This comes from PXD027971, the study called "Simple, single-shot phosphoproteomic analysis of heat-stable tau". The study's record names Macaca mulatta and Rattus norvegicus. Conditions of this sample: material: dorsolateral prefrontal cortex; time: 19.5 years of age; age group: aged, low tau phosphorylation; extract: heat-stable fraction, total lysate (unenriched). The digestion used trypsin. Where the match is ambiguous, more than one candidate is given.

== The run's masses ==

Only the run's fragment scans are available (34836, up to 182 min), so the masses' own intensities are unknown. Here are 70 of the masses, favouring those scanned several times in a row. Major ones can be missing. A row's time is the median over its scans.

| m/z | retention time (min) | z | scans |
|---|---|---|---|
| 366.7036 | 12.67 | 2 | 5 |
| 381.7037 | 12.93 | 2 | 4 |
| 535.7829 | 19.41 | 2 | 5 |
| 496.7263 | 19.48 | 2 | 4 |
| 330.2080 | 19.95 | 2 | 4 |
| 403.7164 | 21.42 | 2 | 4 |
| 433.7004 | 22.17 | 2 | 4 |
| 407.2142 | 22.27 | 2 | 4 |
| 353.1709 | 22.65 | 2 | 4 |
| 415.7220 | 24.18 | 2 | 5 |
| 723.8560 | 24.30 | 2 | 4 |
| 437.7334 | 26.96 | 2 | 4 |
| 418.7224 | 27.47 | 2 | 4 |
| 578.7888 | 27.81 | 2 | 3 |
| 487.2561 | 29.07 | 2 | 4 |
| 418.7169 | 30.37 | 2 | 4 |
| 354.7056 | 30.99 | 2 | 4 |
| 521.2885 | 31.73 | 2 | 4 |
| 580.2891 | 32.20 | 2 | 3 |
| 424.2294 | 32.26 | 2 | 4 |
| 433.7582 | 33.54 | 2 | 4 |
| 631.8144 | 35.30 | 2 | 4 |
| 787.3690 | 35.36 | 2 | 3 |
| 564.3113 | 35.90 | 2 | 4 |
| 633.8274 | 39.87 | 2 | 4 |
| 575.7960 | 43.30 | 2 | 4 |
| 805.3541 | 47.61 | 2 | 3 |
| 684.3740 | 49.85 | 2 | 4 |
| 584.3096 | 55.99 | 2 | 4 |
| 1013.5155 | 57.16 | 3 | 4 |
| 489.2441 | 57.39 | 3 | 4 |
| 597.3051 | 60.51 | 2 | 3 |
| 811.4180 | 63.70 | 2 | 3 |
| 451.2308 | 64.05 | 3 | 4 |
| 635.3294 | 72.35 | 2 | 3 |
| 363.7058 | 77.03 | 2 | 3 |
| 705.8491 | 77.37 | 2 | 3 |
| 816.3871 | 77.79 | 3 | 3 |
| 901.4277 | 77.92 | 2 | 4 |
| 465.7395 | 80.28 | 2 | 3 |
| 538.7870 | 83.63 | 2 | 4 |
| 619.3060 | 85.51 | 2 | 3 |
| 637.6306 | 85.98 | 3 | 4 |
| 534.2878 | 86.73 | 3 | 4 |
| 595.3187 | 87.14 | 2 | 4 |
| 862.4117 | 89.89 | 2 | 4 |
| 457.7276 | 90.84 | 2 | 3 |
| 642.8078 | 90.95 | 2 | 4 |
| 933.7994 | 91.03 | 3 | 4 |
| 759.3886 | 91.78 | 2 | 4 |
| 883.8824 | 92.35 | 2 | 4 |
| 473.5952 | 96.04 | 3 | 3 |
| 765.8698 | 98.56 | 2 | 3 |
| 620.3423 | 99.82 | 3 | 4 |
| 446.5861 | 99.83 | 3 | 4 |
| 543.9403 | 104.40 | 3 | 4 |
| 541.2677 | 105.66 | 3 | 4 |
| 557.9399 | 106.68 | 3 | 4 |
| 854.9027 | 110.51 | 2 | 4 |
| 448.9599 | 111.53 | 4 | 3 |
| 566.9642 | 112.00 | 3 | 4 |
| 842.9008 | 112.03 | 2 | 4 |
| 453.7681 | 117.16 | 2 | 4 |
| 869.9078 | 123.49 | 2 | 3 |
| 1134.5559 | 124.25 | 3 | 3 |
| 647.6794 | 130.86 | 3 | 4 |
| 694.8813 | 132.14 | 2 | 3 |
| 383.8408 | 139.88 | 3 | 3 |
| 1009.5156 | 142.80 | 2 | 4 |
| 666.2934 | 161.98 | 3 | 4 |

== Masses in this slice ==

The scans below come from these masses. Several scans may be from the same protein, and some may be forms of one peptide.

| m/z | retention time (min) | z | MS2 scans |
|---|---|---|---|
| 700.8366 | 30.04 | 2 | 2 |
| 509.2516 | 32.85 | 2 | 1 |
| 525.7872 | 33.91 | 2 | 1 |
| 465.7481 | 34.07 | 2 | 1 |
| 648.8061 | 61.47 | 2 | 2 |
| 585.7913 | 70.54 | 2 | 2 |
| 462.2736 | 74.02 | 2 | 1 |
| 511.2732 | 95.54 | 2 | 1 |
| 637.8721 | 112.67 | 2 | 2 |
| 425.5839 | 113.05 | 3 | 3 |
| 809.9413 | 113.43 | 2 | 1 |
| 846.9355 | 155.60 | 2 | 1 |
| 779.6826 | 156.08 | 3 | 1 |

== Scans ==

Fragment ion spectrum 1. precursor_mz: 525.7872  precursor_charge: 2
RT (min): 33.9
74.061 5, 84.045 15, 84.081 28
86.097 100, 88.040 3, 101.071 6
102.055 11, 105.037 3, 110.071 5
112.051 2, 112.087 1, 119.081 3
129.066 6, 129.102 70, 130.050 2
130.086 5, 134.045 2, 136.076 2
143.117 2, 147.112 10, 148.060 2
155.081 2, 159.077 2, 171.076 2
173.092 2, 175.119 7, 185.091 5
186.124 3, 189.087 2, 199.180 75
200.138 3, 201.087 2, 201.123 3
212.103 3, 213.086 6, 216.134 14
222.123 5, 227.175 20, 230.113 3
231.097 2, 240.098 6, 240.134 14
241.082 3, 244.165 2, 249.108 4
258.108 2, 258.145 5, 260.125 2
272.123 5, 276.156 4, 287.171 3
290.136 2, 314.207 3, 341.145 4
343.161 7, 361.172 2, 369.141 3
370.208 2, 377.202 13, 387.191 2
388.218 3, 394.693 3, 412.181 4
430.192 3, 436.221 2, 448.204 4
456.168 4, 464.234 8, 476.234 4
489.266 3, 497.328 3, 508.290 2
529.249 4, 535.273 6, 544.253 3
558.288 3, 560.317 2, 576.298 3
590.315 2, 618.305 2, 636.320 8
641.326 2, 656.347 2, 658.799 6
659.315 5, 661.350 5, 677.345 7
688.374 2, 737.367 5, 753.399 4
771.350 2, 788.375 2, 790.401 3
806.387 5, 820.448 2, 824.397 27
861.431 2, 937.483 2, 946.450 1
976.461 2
Interpreted peaks:
  74.06 immonium T
  84.05 immonium E-H2O
  84.08 immonium K-NH3
  86.10 immonium L/I
  102.06 immonium E
  130.05 y1-H2O
  148.06 y1
  155.08 int TA-H2O
  159.08 int AS
  171.08 int ST-H2O
  173.09 int TA
  189.09 int ST
  199.18 a2
  201.12 int IS
  216.13 int SK
  227.18 b2
  231.10 y2-H2O
  249.11 y2
  260.13 int TAS
  272.12 int STT-H2O
  287.17 int ASK
  290.14 int STT
  314.21 b3
  361.17 int STTA
  377.20 y3
  388.22 int TASK
  464.23 y4
  535.27 y5
  618.31 y6-H2O
  636.32 y6
  737.37 y7
  806.39 y8-H2O
  824.40 y8
  937.48 y9
Potential peptides:
1. IISTTASKTE (confidence 0.99)
Protein: VAMP associated protein B and C (VAPB, F7ATW4)

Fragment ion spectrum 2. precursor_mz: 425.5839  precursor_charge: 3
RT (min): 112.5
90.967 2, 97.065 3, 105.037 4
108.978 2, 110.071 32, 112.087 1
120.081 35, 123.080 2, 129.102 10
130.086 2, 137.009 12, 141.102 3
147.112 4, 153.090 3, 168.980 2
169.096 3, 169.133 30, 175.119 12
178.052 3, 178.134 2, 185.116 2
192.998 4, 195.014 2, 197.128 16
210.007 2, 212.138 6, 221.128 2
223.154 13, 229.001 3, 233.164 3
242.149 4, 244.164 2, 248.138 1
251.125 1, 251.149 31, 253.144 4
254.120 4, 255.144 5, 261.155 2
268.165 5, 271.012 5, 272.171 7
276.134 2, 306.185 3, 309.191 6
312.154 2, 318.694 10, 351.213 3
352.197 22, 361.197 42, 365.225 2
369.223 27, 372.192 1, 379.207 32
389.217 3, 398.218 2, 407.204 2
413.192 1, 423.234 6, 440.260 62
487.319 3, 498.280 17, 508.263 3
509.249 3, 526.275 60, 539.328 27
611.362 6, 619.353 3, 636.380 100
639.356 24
Interpreted peaks:
  110.07 immonium H
  112.09 immonium R-NH3
  120.08 immonium F
  141.10 int AP-CO
  169.10 int AP
  169.13 int PV-CO
  175.12 y1
  185.12 y3^2+
  197.13 int PV
  223.15 a2
  242.15 int LQ
  248.14 int QF-CO
  251.15 b2
  255.14 y2-NH3
  268.17 int PVA
  272.17 y2
  276.13 int QF
  318.69 y6^2+
  351.21 a3
  352.20 y3-NH3
  361.20 b3-H2O
  369.22 y3
  379.21 b3
  389.22 int LQF
  423.23 y4-NH3
  440.26 y4
  498.28 a4
  508.26 b4-H2O
  509.25 b4-NH3
  526.28 b4
  539.33 y5
  611.36 a5
  619.35 y6-NH3
  636.38 y6
  639.36 b5
Potential peptides:
1. HLQFIPVAPPR (confidence 0.99)
Protein: Dystroglycan 1 (DAG1, I0FPJ6)

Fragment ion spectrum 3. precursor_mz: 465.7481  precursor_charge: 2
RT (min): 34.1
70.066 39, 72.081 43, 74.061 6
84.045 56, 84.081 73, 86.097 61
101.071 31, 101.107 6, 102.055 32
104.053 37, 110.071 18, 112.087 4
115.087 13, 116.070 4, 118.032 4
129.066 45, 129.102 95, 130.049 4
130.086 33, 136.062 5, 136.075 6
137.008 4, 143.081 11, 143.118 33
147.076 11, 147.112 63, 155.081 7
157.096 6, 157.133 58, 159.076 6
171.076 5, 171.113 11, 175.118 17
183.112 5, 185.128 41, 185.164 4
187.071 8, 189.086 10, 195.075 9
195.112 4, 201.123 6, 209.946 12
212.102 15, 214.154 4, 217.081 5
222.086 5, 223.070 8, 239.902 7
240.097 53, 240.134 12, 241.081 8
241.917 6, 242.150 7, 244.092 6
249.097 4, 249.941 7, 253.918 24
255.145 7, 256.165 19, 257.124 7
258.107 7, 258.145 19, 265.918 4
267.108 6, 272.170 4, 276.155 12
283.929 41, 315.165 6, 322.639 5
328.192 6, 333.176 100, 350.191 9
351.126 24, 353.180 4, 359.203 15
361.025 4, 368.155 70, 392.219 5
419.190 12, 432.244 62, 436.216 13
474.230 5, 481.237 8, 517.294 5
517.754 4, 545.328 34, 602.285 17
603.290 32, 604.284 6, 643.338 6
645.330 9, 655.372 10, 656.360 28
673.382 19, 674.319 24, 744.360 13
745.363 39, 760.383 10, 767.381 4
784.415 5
Interpreted peaks:
  72.08 immonium V
  84.05 immonium E-H2O
  84.08 immonium K-NH3
  86.10 immonium L/I
  101.07 immonium Q
  101.11 immonium K
  102.06 a1
  129.10 y1-H2O
  130.09 y1-NH3
  147.11 y1
  240.10 b2-H2O
  241.08 b2-NH3
  258.11 b2
  258.15 y2-H2O
  276.16 y2
  315.17 y3-H2O
  328.19 y6-H2O^2+
  333.18 y3
  368.16 b3-H2O
  392.22 y7-H2O^2+
  432.24 y4
  481.24 b4-H2O
  545.33 y5
  655.37 y6-H2O
  656.36 y6-NH3
  673.38 y6
  784.42 y7-NH3
Potential peptides:
1. EQQLVGEK (confidence 0.99)
Protein: Dystroglycan 1 (DAG1, I0FPJ6)

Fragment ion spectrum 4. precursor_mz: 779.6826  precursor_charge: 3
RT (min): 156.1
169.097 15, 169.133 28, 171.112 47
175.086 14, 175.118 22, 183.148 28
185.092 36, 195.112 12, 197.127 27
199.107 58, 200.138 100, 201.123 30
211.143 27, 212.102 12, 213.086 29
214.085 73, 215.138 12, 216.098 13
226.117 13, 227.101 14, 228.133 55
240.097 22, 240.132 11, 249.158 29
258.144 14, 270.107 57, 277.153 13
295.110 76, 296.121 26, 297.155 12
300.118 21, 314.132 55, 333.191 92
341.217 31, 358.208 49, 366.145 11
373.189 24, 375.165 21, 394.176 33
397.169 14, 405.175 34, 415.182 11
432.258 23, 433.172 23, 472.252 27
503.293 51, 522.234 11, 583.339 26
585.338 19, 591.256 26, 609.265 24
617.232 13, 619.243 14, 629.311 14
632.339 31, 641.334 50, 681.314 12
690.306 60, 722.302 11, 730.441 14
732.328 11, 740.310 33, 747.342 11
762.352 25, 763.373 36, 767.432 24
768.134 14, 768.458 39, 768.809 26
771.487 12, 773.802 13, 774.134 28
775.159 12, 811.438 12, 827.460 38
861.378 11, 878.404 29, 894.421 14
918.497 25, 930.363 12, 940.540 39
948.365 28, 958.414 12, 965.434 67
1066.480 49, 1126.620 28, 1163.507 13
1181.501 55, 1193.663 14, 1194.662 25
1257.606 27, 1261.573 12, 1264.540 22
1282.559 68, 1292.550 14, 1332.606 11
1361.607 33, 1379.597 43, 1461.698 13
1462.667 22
Interpreted peaks:
  295.11 b2
  296.12 int PTD-H2O
  314.13 int PTD
  333.19 y2
  366.15 int SMF
  373.19 y6-H2O^2+
  375.17 int M(+15.99)VQ
  394.18 b3
  415.18 int PTDT
  432.26 y3
  503.29 y4
  522.23 b4
  591.26 y10^2+
  609.27 b5
  632.34 y5
  690.31 y12^2+
  722.30 b6-H2O
  740.31 b6
  763.37 y6
  861.38 y7-NH3
  878.40 y7
  958.41 b8
  965.43 y8
  1066.48 y9
  1163.51 y10-H2O
  1181.50 y10
  1264.54 y11-H2O
  1282.56 y11
  1361.61 y12-H2O
  1379.60 y12
Potential peptides:
1. FM(+15.99)VQSMFAPTDTSDMEAVWK (confidence 0.99)
Protein: VAMP associated protein B and C (VAPB, F7ATW4)

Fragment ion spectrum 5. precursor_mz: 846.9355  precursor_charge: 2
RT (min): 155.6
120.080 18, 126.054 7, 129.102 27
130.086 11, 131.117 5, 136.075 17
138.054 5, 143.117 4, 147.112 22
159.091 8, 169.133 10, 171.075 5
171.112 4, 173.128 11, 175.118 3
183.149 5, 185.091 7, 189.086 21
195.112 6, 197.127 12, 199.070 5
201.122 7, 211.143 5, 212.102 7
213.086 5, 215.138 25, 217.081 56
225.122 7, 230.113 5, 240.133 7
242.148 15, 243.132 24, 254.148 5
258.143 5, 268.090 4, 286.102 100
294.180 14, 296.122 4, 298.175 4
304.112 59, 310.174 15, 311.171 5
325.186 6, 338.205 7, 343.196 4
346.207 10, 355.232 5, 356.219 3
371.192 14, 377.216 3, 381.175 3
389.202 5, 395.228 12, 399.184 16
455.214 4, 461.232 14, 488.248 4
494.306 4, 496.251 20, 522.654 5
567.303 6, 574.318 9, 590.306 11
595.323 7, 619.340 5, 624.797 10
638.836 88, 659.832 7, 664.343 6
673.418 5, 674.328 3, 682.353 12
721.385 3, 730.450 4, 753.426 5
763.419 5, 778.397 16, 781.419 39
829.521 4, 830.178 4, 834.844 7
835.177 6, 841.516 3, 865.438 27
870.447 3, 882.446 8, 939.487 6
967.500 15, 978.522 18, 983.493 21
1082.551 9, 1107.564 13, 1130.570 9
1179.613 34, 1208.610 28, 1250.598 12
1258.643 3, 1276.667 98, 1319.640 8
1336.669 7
Interpreted peaks:
  129.10 y1-H2O
  130.09 y1-NH3
  136.08 immonium Y
  147.11 y1
  159.09 immonium W
  169.13 int PV-CO
  173.13 int SL-CO
  183.15 int LP-CO
  189.09 a2
  195.11 int PP
  197.13 int PV
  199.07 b2-H2O
  201.12 int SL
  211.14 int LP
  217.08 b2
  286.10 b3-H2O
  294.18 int PPV
  298.18 int SLP
  304.11 b3
  310.17 y2
  395.23 int SLPP
  399.18 b4-H2O
  488.25 int VTTW
  496.25 y3
  590.31 y9^2+
  595.32 y4
  638.84 y10^2+
  682.35 int PPVTTW
  882.45 y6
  983.49 y7
  1082.55 y8
  1179.61 y9
  1276.67 y10
Potential peptides:
1. SESLPPVTTWVWYK (confidence 0.99)
Protein: Basigin (BSG, A0A5F8AUS2)

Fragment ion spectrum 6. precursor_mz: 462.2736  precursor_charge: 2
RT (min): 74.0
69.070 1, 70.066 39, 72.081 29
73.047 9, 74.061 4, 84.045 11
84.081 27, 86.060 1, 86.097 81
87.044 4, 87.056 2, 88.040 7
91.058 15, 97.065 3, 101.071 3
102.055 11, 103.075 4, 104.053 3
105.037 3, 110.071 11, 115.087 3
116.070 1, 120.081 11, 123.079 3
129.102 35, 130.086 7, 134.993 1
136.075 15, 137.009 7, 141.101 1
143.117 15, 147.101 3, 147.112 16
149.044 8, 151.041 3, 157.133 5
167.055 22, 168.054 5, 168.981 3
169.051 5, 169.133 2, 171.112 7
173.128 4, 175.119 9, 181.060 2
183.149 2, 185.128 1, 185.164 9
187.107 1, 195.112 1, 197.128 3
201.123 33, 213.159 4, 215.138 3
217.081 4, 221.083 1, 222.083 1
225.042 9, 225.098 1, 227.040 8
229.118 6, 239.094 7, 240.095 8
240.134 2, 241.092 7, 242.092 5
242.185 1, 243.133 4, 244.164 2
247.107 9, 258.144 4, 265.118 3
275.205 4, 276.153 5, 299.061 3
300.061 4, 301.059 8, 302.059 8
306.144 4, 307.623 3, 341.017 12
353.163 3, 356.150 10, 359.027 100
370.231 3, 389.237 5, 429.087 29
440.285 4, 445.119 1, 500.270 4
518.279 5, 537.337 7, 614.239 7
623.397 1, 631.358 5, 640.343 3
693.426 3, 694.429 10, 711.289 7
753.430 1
Interpreted peaks: -
Potential peptides: not identified

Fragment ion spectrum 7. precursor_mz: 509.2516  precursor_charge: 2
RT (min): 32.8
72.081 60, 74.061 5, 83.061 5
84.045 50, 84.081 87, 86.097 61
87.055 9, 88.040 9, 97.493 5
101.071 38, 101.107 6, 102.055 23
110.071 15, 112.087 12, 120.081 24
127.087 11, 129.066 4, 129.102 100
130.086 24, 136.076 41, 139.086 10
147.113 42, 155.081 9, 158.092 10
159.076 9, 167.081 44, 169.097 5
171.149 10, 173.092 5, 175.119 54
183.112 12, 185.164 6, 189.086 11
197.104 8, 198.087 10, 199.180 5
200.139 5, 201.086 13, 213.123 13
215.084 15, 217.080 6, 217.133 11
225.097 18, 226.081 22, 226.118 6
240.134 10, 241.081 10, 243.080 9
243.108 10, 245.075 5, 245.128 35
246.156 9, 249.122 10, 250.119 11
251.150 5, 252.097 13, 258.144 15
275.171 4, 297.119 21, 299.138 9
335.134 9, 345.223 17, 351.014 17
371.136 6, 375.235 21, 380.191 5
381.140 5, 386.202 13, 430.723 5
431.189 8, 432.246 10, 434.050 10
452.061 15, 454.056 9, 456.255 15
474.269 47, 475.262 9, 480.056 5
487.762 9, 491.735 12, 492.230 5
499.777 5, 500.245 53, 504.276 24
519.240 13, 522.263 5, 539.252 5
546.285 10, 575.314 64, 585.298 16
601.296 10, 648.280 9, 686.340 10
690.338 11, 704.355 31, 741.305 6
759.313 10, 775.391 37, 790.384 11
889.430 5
Interpreted peaks:
  84.05 immonium E-H2O
  86.10 immonium L/I
  87.06 immonium N
  101.07 a1
  102.06 immonium E
  112.09 immonium R-NH3
  158.09 y1-NH3
  175.12 y1
  225.10 b2-H2O
  226.08 b2-NH3
  243.11 b2
  297.12 b3-NH3
  375.24 y3
  500.25 p-H2O^2+
  504.28 y4
  575.31 y5
  686.34 y6-H2O
  704.36 y6
  775.39 y7
  889.43 y8
Potential peptides:
1. QNAEAESIR (confidence 0.99)
Protein: Capping protein inhibiting regulator of actin dynamics (CRACD, A0A1D5R6L4)

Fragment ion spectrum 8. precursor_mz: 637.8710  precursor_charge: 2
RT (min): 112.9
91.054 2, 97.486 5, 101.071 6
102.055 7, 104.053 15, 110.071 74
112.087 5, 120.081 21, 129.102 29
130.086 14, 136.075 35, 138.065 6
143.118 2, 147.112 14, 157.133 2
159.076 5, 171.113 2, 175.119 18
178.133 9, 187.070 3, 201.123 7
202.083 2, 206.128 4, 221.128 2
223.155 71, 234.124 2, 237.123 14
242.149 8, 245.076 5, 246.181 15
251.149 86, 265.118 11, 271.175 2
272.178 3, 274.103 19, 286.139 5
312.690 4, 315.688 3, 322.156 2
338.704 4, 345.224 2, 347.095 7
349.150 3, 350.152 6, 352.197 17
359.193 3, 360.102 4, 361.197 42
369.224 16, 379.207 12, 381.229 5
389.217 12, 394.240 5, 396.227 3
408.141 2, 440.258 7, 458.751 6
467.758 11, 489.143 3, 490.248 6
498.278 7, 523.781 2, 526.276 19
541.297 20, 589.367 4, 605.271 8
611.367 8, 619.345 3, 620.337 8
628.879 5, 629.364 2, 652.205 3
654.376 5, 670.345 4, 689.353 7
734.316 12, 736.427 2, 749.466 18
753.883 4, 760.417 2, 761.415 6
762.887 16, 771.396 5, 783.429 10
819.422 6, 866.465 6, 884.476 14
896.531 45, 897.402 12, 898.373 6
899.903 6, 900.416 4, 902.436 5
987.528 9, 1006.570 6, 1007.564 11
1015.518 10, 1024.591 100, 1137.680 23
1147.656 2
Same neutral mass as scan 2, at another charge and at about the same time. The peaks in common include that scan's b2, b3, b4, y1, y3 and y4.
Interpreted peaks:
  101.07 immonium Q
  110.07 immonium H
  112.09 immonium R-NH3
  120.08 immonium F
  143.12 int VA-CO
  171.11 int VA
  175.12 y1
  223.16 a2
  242.15 int LQ
  251.15 b2
  352.20 y3-NH3
  361.20 b3-H2O
  369.22 y3
  379.21 b3
  389.22 int LQF
  440.26 y4
  498.28 a4
  526.28 b4
  749.47 y7
  896.53 y8
  1007.56 y9-NH3
  1024.59 y9
  1137.68 y10
Potential peptides:
1. HLQFIPVAPPR (confidence 0.99)
Protein: Dystroglycan 1 (DAG1, I0FPJ6)

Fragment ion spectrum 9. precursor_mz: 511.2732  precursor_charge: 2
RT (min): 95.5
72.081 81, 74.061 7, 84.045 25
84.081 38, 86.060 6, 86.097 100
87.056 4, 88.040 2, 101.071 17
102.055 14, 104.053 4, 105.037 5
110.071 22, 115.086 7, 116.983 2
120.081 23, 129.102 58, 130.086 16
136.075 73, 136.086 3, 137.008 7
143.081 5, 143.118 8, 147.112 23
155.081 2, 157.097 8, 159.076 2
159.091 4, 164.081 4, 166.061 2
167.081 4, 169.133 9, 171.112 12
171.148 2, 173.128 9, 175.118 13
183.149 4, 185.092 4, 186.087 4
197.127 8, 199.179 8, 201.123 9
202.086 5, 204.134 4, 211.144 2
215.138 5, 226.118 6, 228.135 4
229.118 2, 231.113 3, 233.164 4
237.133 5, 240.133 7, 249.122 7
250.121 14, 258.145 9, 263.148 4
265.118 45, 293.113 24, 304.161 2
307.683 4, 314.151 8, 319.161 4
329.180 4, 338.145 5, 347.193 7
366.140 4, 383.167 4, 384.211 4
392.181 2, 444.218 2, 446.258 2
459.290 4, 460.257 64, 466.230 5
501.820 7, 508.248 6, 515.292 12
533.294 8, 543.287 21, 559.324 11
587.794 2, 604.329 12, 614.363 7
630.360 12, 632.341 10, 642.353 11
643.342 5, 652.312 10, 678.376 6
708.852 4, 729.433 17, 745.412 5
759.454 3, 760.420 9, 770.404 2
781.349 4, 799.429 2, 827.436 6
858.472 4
Interpreted peaks:
  72.08 immonium V
  84.05 immonium E-H2O
  84.08 immonium K-NH3
  86.10 immonium L/I
  102.06 immonium E
  129.10 y1-H2O
  130.09 y1-NH3
  136.08 immonium Y
  143.12 int VA-CO
  147.11 y1
  169.13 int VP-CO
  171.11 int VA
  183.15 int PL-CO
  197.13 int VP
  201.12 int EV-CO
  211.14 int PL
  229.12 int EV
  250.12 y2
  265.12 a2
  293.11 b2
  314.15 int PLC
  392.18 b3
  460.26 y4
  559.32 y5
  630.36 y6
  729.43 y7
  858.47 y8
Potential peptides:
1. YEVAVPLCK (confidence 0.99)
Protein: Kinesin light chain (KLC1, F7H167) (or a close relative)

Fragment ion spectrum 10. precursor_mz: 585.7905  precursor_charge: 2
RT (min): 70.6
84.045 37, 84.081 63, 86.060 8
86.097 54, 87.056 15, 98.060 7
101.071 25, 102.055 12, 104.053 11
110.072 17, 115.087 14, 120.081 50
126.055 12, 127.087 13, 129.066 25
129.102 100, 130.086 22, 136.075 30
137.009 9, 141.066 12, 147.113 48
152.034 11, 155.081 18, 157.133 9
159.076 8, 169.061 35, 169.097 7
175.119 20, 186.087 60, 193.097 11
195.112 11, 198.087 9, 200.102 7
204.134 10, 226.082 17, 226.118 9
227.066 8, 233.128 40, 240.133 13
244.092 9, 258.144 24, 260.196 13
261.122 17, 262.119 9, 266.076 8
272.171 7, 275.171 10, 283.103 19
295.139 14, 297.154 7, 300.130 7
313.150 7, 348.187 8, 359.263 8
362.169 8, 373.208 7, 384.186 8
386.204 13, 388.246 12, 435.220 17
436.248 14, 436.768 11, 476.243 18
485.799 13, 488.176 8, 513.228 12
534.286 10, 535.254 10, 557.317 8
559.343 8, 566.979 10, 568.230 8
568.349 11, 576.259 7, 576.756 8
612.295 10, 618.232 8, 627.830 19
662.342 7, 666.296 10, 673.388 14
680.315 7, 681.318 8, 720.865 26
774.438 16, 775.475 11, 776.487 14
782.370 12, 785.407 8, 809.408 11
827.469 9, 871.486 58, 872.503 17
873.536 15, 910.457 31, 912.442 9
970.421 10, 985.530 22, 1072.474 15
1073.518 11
Interpreted peaks:
  84.05 immonium Q-NH3
  84.08 immonium K-NH3
  101.07 immonium Q
  120.08 immonium F
  129.10 y1-H2O
  130.09 y1-NH3
  136.08 immonium Y
  147.11 y1
  204.13 y2
  233.13 a2
  261.12 b2
  348.19 y4
  362.17 b3
  435.22 y5
  534.29 y6
  662.34 y7
  809.41 y8
  910.46 y9
  1073.52 y10
Potential peptides:
1. PYTFQVSSGGK (confidence 0.99)
Protein: Capping protein inhibiting regulator of actin dynamics (CRACD, A0A1D5R6L4)

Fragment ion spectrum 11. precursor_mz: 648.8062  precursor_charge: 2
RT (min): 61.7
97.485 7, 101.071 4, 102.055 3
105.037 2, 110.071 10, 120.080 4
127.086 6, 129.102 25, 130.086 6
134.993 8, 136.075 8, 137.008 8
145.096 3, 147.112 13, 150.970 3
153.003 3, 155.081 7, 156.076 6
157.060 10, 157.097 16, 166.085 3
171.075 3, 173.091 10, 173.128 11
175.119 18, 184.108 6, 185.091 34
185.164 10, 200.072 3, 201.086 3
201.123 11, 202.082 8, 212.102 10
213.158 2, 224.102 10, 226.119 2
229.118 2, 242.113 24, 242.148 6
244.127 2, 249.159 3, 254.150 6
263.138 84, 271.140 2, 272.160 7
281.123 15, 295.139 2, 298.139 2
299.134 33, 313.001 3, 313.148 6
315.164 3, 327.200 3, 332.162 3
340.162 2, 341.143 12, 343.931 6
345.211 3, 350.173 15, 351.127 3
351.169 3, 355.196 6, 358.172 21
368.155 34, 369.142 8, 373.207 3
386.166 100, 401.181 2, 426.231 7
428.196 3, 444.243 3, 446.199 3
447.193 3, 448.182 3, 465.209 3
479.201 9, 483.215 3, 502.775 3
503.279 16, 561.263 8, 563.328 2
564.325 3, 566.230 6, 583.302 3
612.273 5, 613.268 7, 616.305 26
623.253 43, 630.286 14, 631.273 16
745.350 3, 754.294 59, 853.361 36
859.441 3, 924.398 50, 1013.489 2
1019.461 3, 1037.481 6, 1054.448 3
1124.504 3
Interpreted peaks:
  145.10 a2
  155.08 b2-H2O
  173.09 b2
  175.12 y1
  202.08 int GSG
  242.11 b3-H2O
  254.15 int SIA-H2O
  272.16 int SIA
  345.21 a4
  355.20 b4-H2O
  373.21 b4
  426.23 b5-H2O
  444.24 b5
  479.20 y4
  566.23 y5
  623.25 y6
  754.29 y7
  853.36 y8
  924.40 y9
  1037.48 y10
  1124.50 y11
Potential peptides:
1. ATSIAVMGSGSC(+57.02)R (confidence 0.99)
Protein: Dystroglycan 1 (DAG1, I0FPJ6)

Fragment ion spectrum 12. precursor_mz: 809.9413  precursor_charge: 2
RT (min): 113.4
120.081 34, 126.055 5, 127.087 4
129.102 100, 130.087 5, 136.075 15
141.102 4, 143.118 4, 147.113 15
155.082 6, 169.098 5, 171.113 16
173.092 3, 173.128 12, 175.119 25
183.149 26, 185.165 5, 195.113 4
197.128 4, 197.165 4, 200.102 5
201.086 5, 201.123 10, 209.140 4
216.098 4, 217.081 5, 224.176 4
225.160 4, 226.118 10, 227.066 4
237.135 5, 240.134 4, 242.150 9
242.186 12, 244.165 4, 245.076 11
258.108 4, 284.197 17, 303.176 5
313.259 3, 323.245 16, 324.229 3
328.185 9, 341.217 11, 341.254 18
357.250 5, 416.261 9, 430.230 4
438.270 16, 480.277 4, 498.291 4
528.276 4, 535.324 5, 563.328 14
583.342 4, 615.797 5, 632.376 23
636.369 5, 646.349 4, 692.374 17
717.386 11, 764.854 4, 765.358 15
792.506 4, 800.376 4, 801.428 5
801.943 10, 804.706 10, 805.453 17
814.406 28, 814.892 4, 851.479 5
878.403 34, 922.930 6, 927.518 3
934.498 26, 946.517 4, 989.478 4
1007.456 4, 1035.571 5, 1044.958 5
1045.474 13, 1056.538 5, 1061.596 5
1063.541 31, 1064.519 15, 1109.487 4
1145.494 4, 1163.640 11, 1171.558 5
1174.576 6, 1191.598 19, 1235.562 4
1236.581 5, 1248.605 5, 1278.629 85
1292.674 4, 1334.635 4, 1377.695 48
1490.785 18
Interpreted peaks:
  120.08 immonium F
  175.12 y1
  224.18 b2-H2O
  225.16 b2-NH3
  242.19 b2
  303.18 y2
  313.26 a3
  323.25 b3-H2O
  324.23 b3-NH3
  341.25 b3
  416.26 y3
  563.33 y4
  692.37 y5
  801.43 p-NH3^2+
  805.45 y6
  927.52 b8
  934.50 y7
  1063.54 y8
  1174.58 y9-NH3
  1191.60 y9
  1278.63 y10
  1377.70 y11
  1490.79 y12
Potential peptides:
1. KLVSQEEIEFIQR (confidence 0.99)
Protein: 28S ribosomal protein S36, mitochondrial (MRPS36, H9YXX5)

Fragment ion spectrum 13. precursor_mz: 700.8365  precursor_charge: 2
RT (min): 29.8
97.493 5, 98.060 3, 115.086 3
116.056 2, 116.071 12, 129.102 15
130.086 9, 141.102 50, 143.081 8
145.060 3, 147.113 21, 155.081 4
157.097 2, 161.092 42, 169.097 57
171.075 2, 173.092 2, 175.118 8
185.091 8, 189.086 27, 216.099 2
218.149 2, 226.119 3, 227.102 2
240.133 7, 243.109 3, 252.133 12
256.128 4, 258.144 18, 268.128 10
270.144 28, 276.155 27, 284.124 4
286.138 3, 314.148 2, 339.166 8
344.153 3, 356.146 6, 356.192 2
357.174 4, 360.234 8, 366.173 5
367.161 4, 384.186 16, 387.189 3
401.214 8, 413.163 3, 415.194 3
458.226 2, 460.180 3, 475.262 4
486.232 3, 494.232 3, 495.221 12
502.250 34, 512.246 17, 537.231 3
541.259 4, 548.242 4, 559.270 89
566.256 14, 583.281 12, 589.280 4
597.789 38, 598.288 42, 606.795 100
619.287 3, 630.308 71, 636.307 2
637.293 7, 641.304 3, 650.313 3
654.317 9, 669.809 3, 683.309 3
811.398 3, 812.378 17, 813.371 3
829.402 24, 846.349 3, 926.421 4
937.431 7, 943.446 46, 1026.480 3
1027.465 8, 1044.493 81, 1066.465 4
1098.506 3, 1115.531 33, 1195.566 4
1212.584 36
Interpreted peaks:
  115.09 int AA-CO
  129.10 y1-H2O
  130.09 y1-NH3
  141.10 int PA-CO
  143.08 int AA
  147.11 y1
  155.08 int GP
  157.10 int SP-CO
  161.09 a2
  169.10 int PA
  171.08 b2-H2O
  173.09 int AT
  185.09 int SP
  189.09 b2
  216.10 int TN
  226.12 int AGP
  227.10 int PE
  243.11 int NQ
  252.13 int PAT-H2O
  256.13 int SPA
  258.14 a3
  268.13 b3-H2O
  270.14 int PAT
  276.16 y2
  284.12 int GPE
  286.14 b3
  314.15 int NQA
  339.17 b4-H2O
  344.15 int TNQ
  356.15 int PEE
  357.17 b4
  384.19 int PATN
  387.19 y3-H2O
  413.16 int GPEE
  415.19 int ATNQ
  458.23 b5
  502.25 y4
  512.25 int PATNQ
  541.26 y5-H2O
  559.27 y5
  583.28 int PATNQA
  597.79 y12-H2O^2+
  598.29 y12-H2O^2+ M+1
  606.80 y12^2+
  630.31 y6
  641.30 y13-H2O^2+
  650.31 y13^2+
  811.40 y8-H2O
  812.38 y8-NH3
  829.40 y8
  926.42 y9-NH3
  943.45 y9
  1026.48 y10-H2O
  1027.47 y10-NH3
  1044.49 y10
  1098.51 y11-NH3
  1115.53 y11
  1195.57 y12-NH3
  1212.58 y12
Potential peptides:
1. TSPATNQAAGPEEK (confidence 0.99)
Protein: Purkinje cell protein 4-like protein 1 (PCP4L1, H9FYP4)

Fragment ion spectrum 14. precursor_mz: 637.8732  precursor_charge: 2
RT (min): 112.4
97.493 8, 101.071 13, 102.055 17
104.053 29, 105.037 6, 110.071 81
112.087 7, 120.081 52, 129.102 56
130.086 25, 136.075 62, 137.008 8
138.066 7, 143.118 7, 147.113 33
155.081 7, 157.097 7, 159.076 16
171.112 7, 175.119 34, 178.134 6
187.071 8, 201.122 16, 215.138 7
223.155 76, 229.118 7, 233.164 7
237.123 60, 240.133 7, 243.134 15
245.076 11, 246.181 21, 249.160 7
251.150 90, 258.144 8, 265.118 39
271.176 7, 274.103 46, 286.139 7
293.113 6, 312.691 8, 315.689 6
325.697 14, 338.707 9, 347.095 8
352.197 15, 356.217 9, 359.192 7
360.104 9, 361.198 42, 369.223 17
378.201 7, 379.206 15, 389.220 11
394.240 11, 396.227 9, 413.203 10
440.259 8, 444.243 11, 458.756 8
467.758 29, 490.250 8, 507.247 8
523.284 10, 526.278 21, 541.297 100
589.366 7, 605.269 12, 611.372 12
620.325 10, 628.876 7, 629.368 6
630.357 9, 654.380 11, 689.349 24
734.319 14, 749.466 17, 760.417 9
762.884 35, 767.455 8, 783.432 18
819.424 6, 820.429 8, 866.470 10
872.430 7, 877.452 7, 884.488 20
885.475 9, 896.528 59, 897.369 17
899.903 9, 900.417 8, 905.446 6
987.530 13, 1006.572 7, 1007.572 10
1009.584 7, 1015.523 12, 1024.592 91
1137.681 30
The same neutral mass as scan 2, at another charge and at about the same time. Recurring here: that scan's b2, b3, b4, y1, y3 and y4.
Interpreted peaks:
  101.07 immonium Q
  110.07 immonium H
  112.09 immonium R-NH3
  120.08 immonium F
  175.12 y1
  223.16 a2
  251.15 b2
  352.20 y3-NH3
  361.20 b3-H2O
  369.22 y3
  379.21 b3
  389.22 int LQF
  440.26 y4
  526.28 b4
  628.88 p-H2O^2+
  629.37 p-NH3^2+
  749.47 y7
  896.53 y8
  1007.57 y9-NH3
  1024.59 y9
  1137.68 y10
Potential peptides:
1. HLQFIPVAPPR (confidence 0.99)
Protein: Dystroglycan 1 (DAG1, I0FPJ6)

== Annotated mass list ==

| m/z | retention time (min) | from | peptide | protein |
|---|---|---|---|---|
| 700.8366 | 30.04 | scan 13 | TSPATNQAAGPEEK | PCP4L1 |
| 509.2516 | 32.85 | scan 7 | QNAEAESIR | CRACD |
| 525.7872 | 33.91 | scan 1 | IISTTASKTE | VAPB |
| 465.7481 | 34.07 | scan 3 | EQQLVGEK | DAG1 |
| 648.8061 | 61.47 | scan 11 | ATSIAVMGSGSC(+57.02)R | DAG1 |
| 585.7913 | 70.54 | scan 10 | PYTFQVSSGGK | CRACD |
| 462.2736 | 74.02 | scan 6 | unlabelled | - |
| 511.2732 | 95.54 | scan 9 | YEVAVPLCK | KLC1 (or a close relative) |
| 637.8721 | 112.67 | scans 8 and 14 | HLQFIPVAPPR | DAG1 |
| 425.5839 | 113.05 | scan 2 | HLQFIPVAPPR | DAG1 |
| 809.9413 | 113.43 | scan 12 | KLVSQEEIEFIQR | MRPS36 |
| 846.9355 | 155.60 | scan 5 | SESLPPVTTWVWYK | BSG |
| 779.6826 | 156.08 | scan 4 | FM(+15.99)VQSMFAPTDTSDMEAVWK | VAPB |

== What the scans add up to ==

- Scans 1 and 4: 2 peptides of VAMP associated protein B and C (VAPB, F7ATW4). These scans cover residues 88-107 and 140-149 of its 243 residues.
- Scans 2, 3, 8, 11 and 14: 3 peptides of Dystroglycan 1 (DAG1, I0FPJ6). These scans cover residues 541-548 and 701-724 of its 894 residues.
- Scans 7 and 10: 2 peptides of Capping protein inhibiting regulator of actin dynamics (CRACD, A0A1D5R6L4). These scans cover residues 543-553 and 745-753 of its 1240 residues.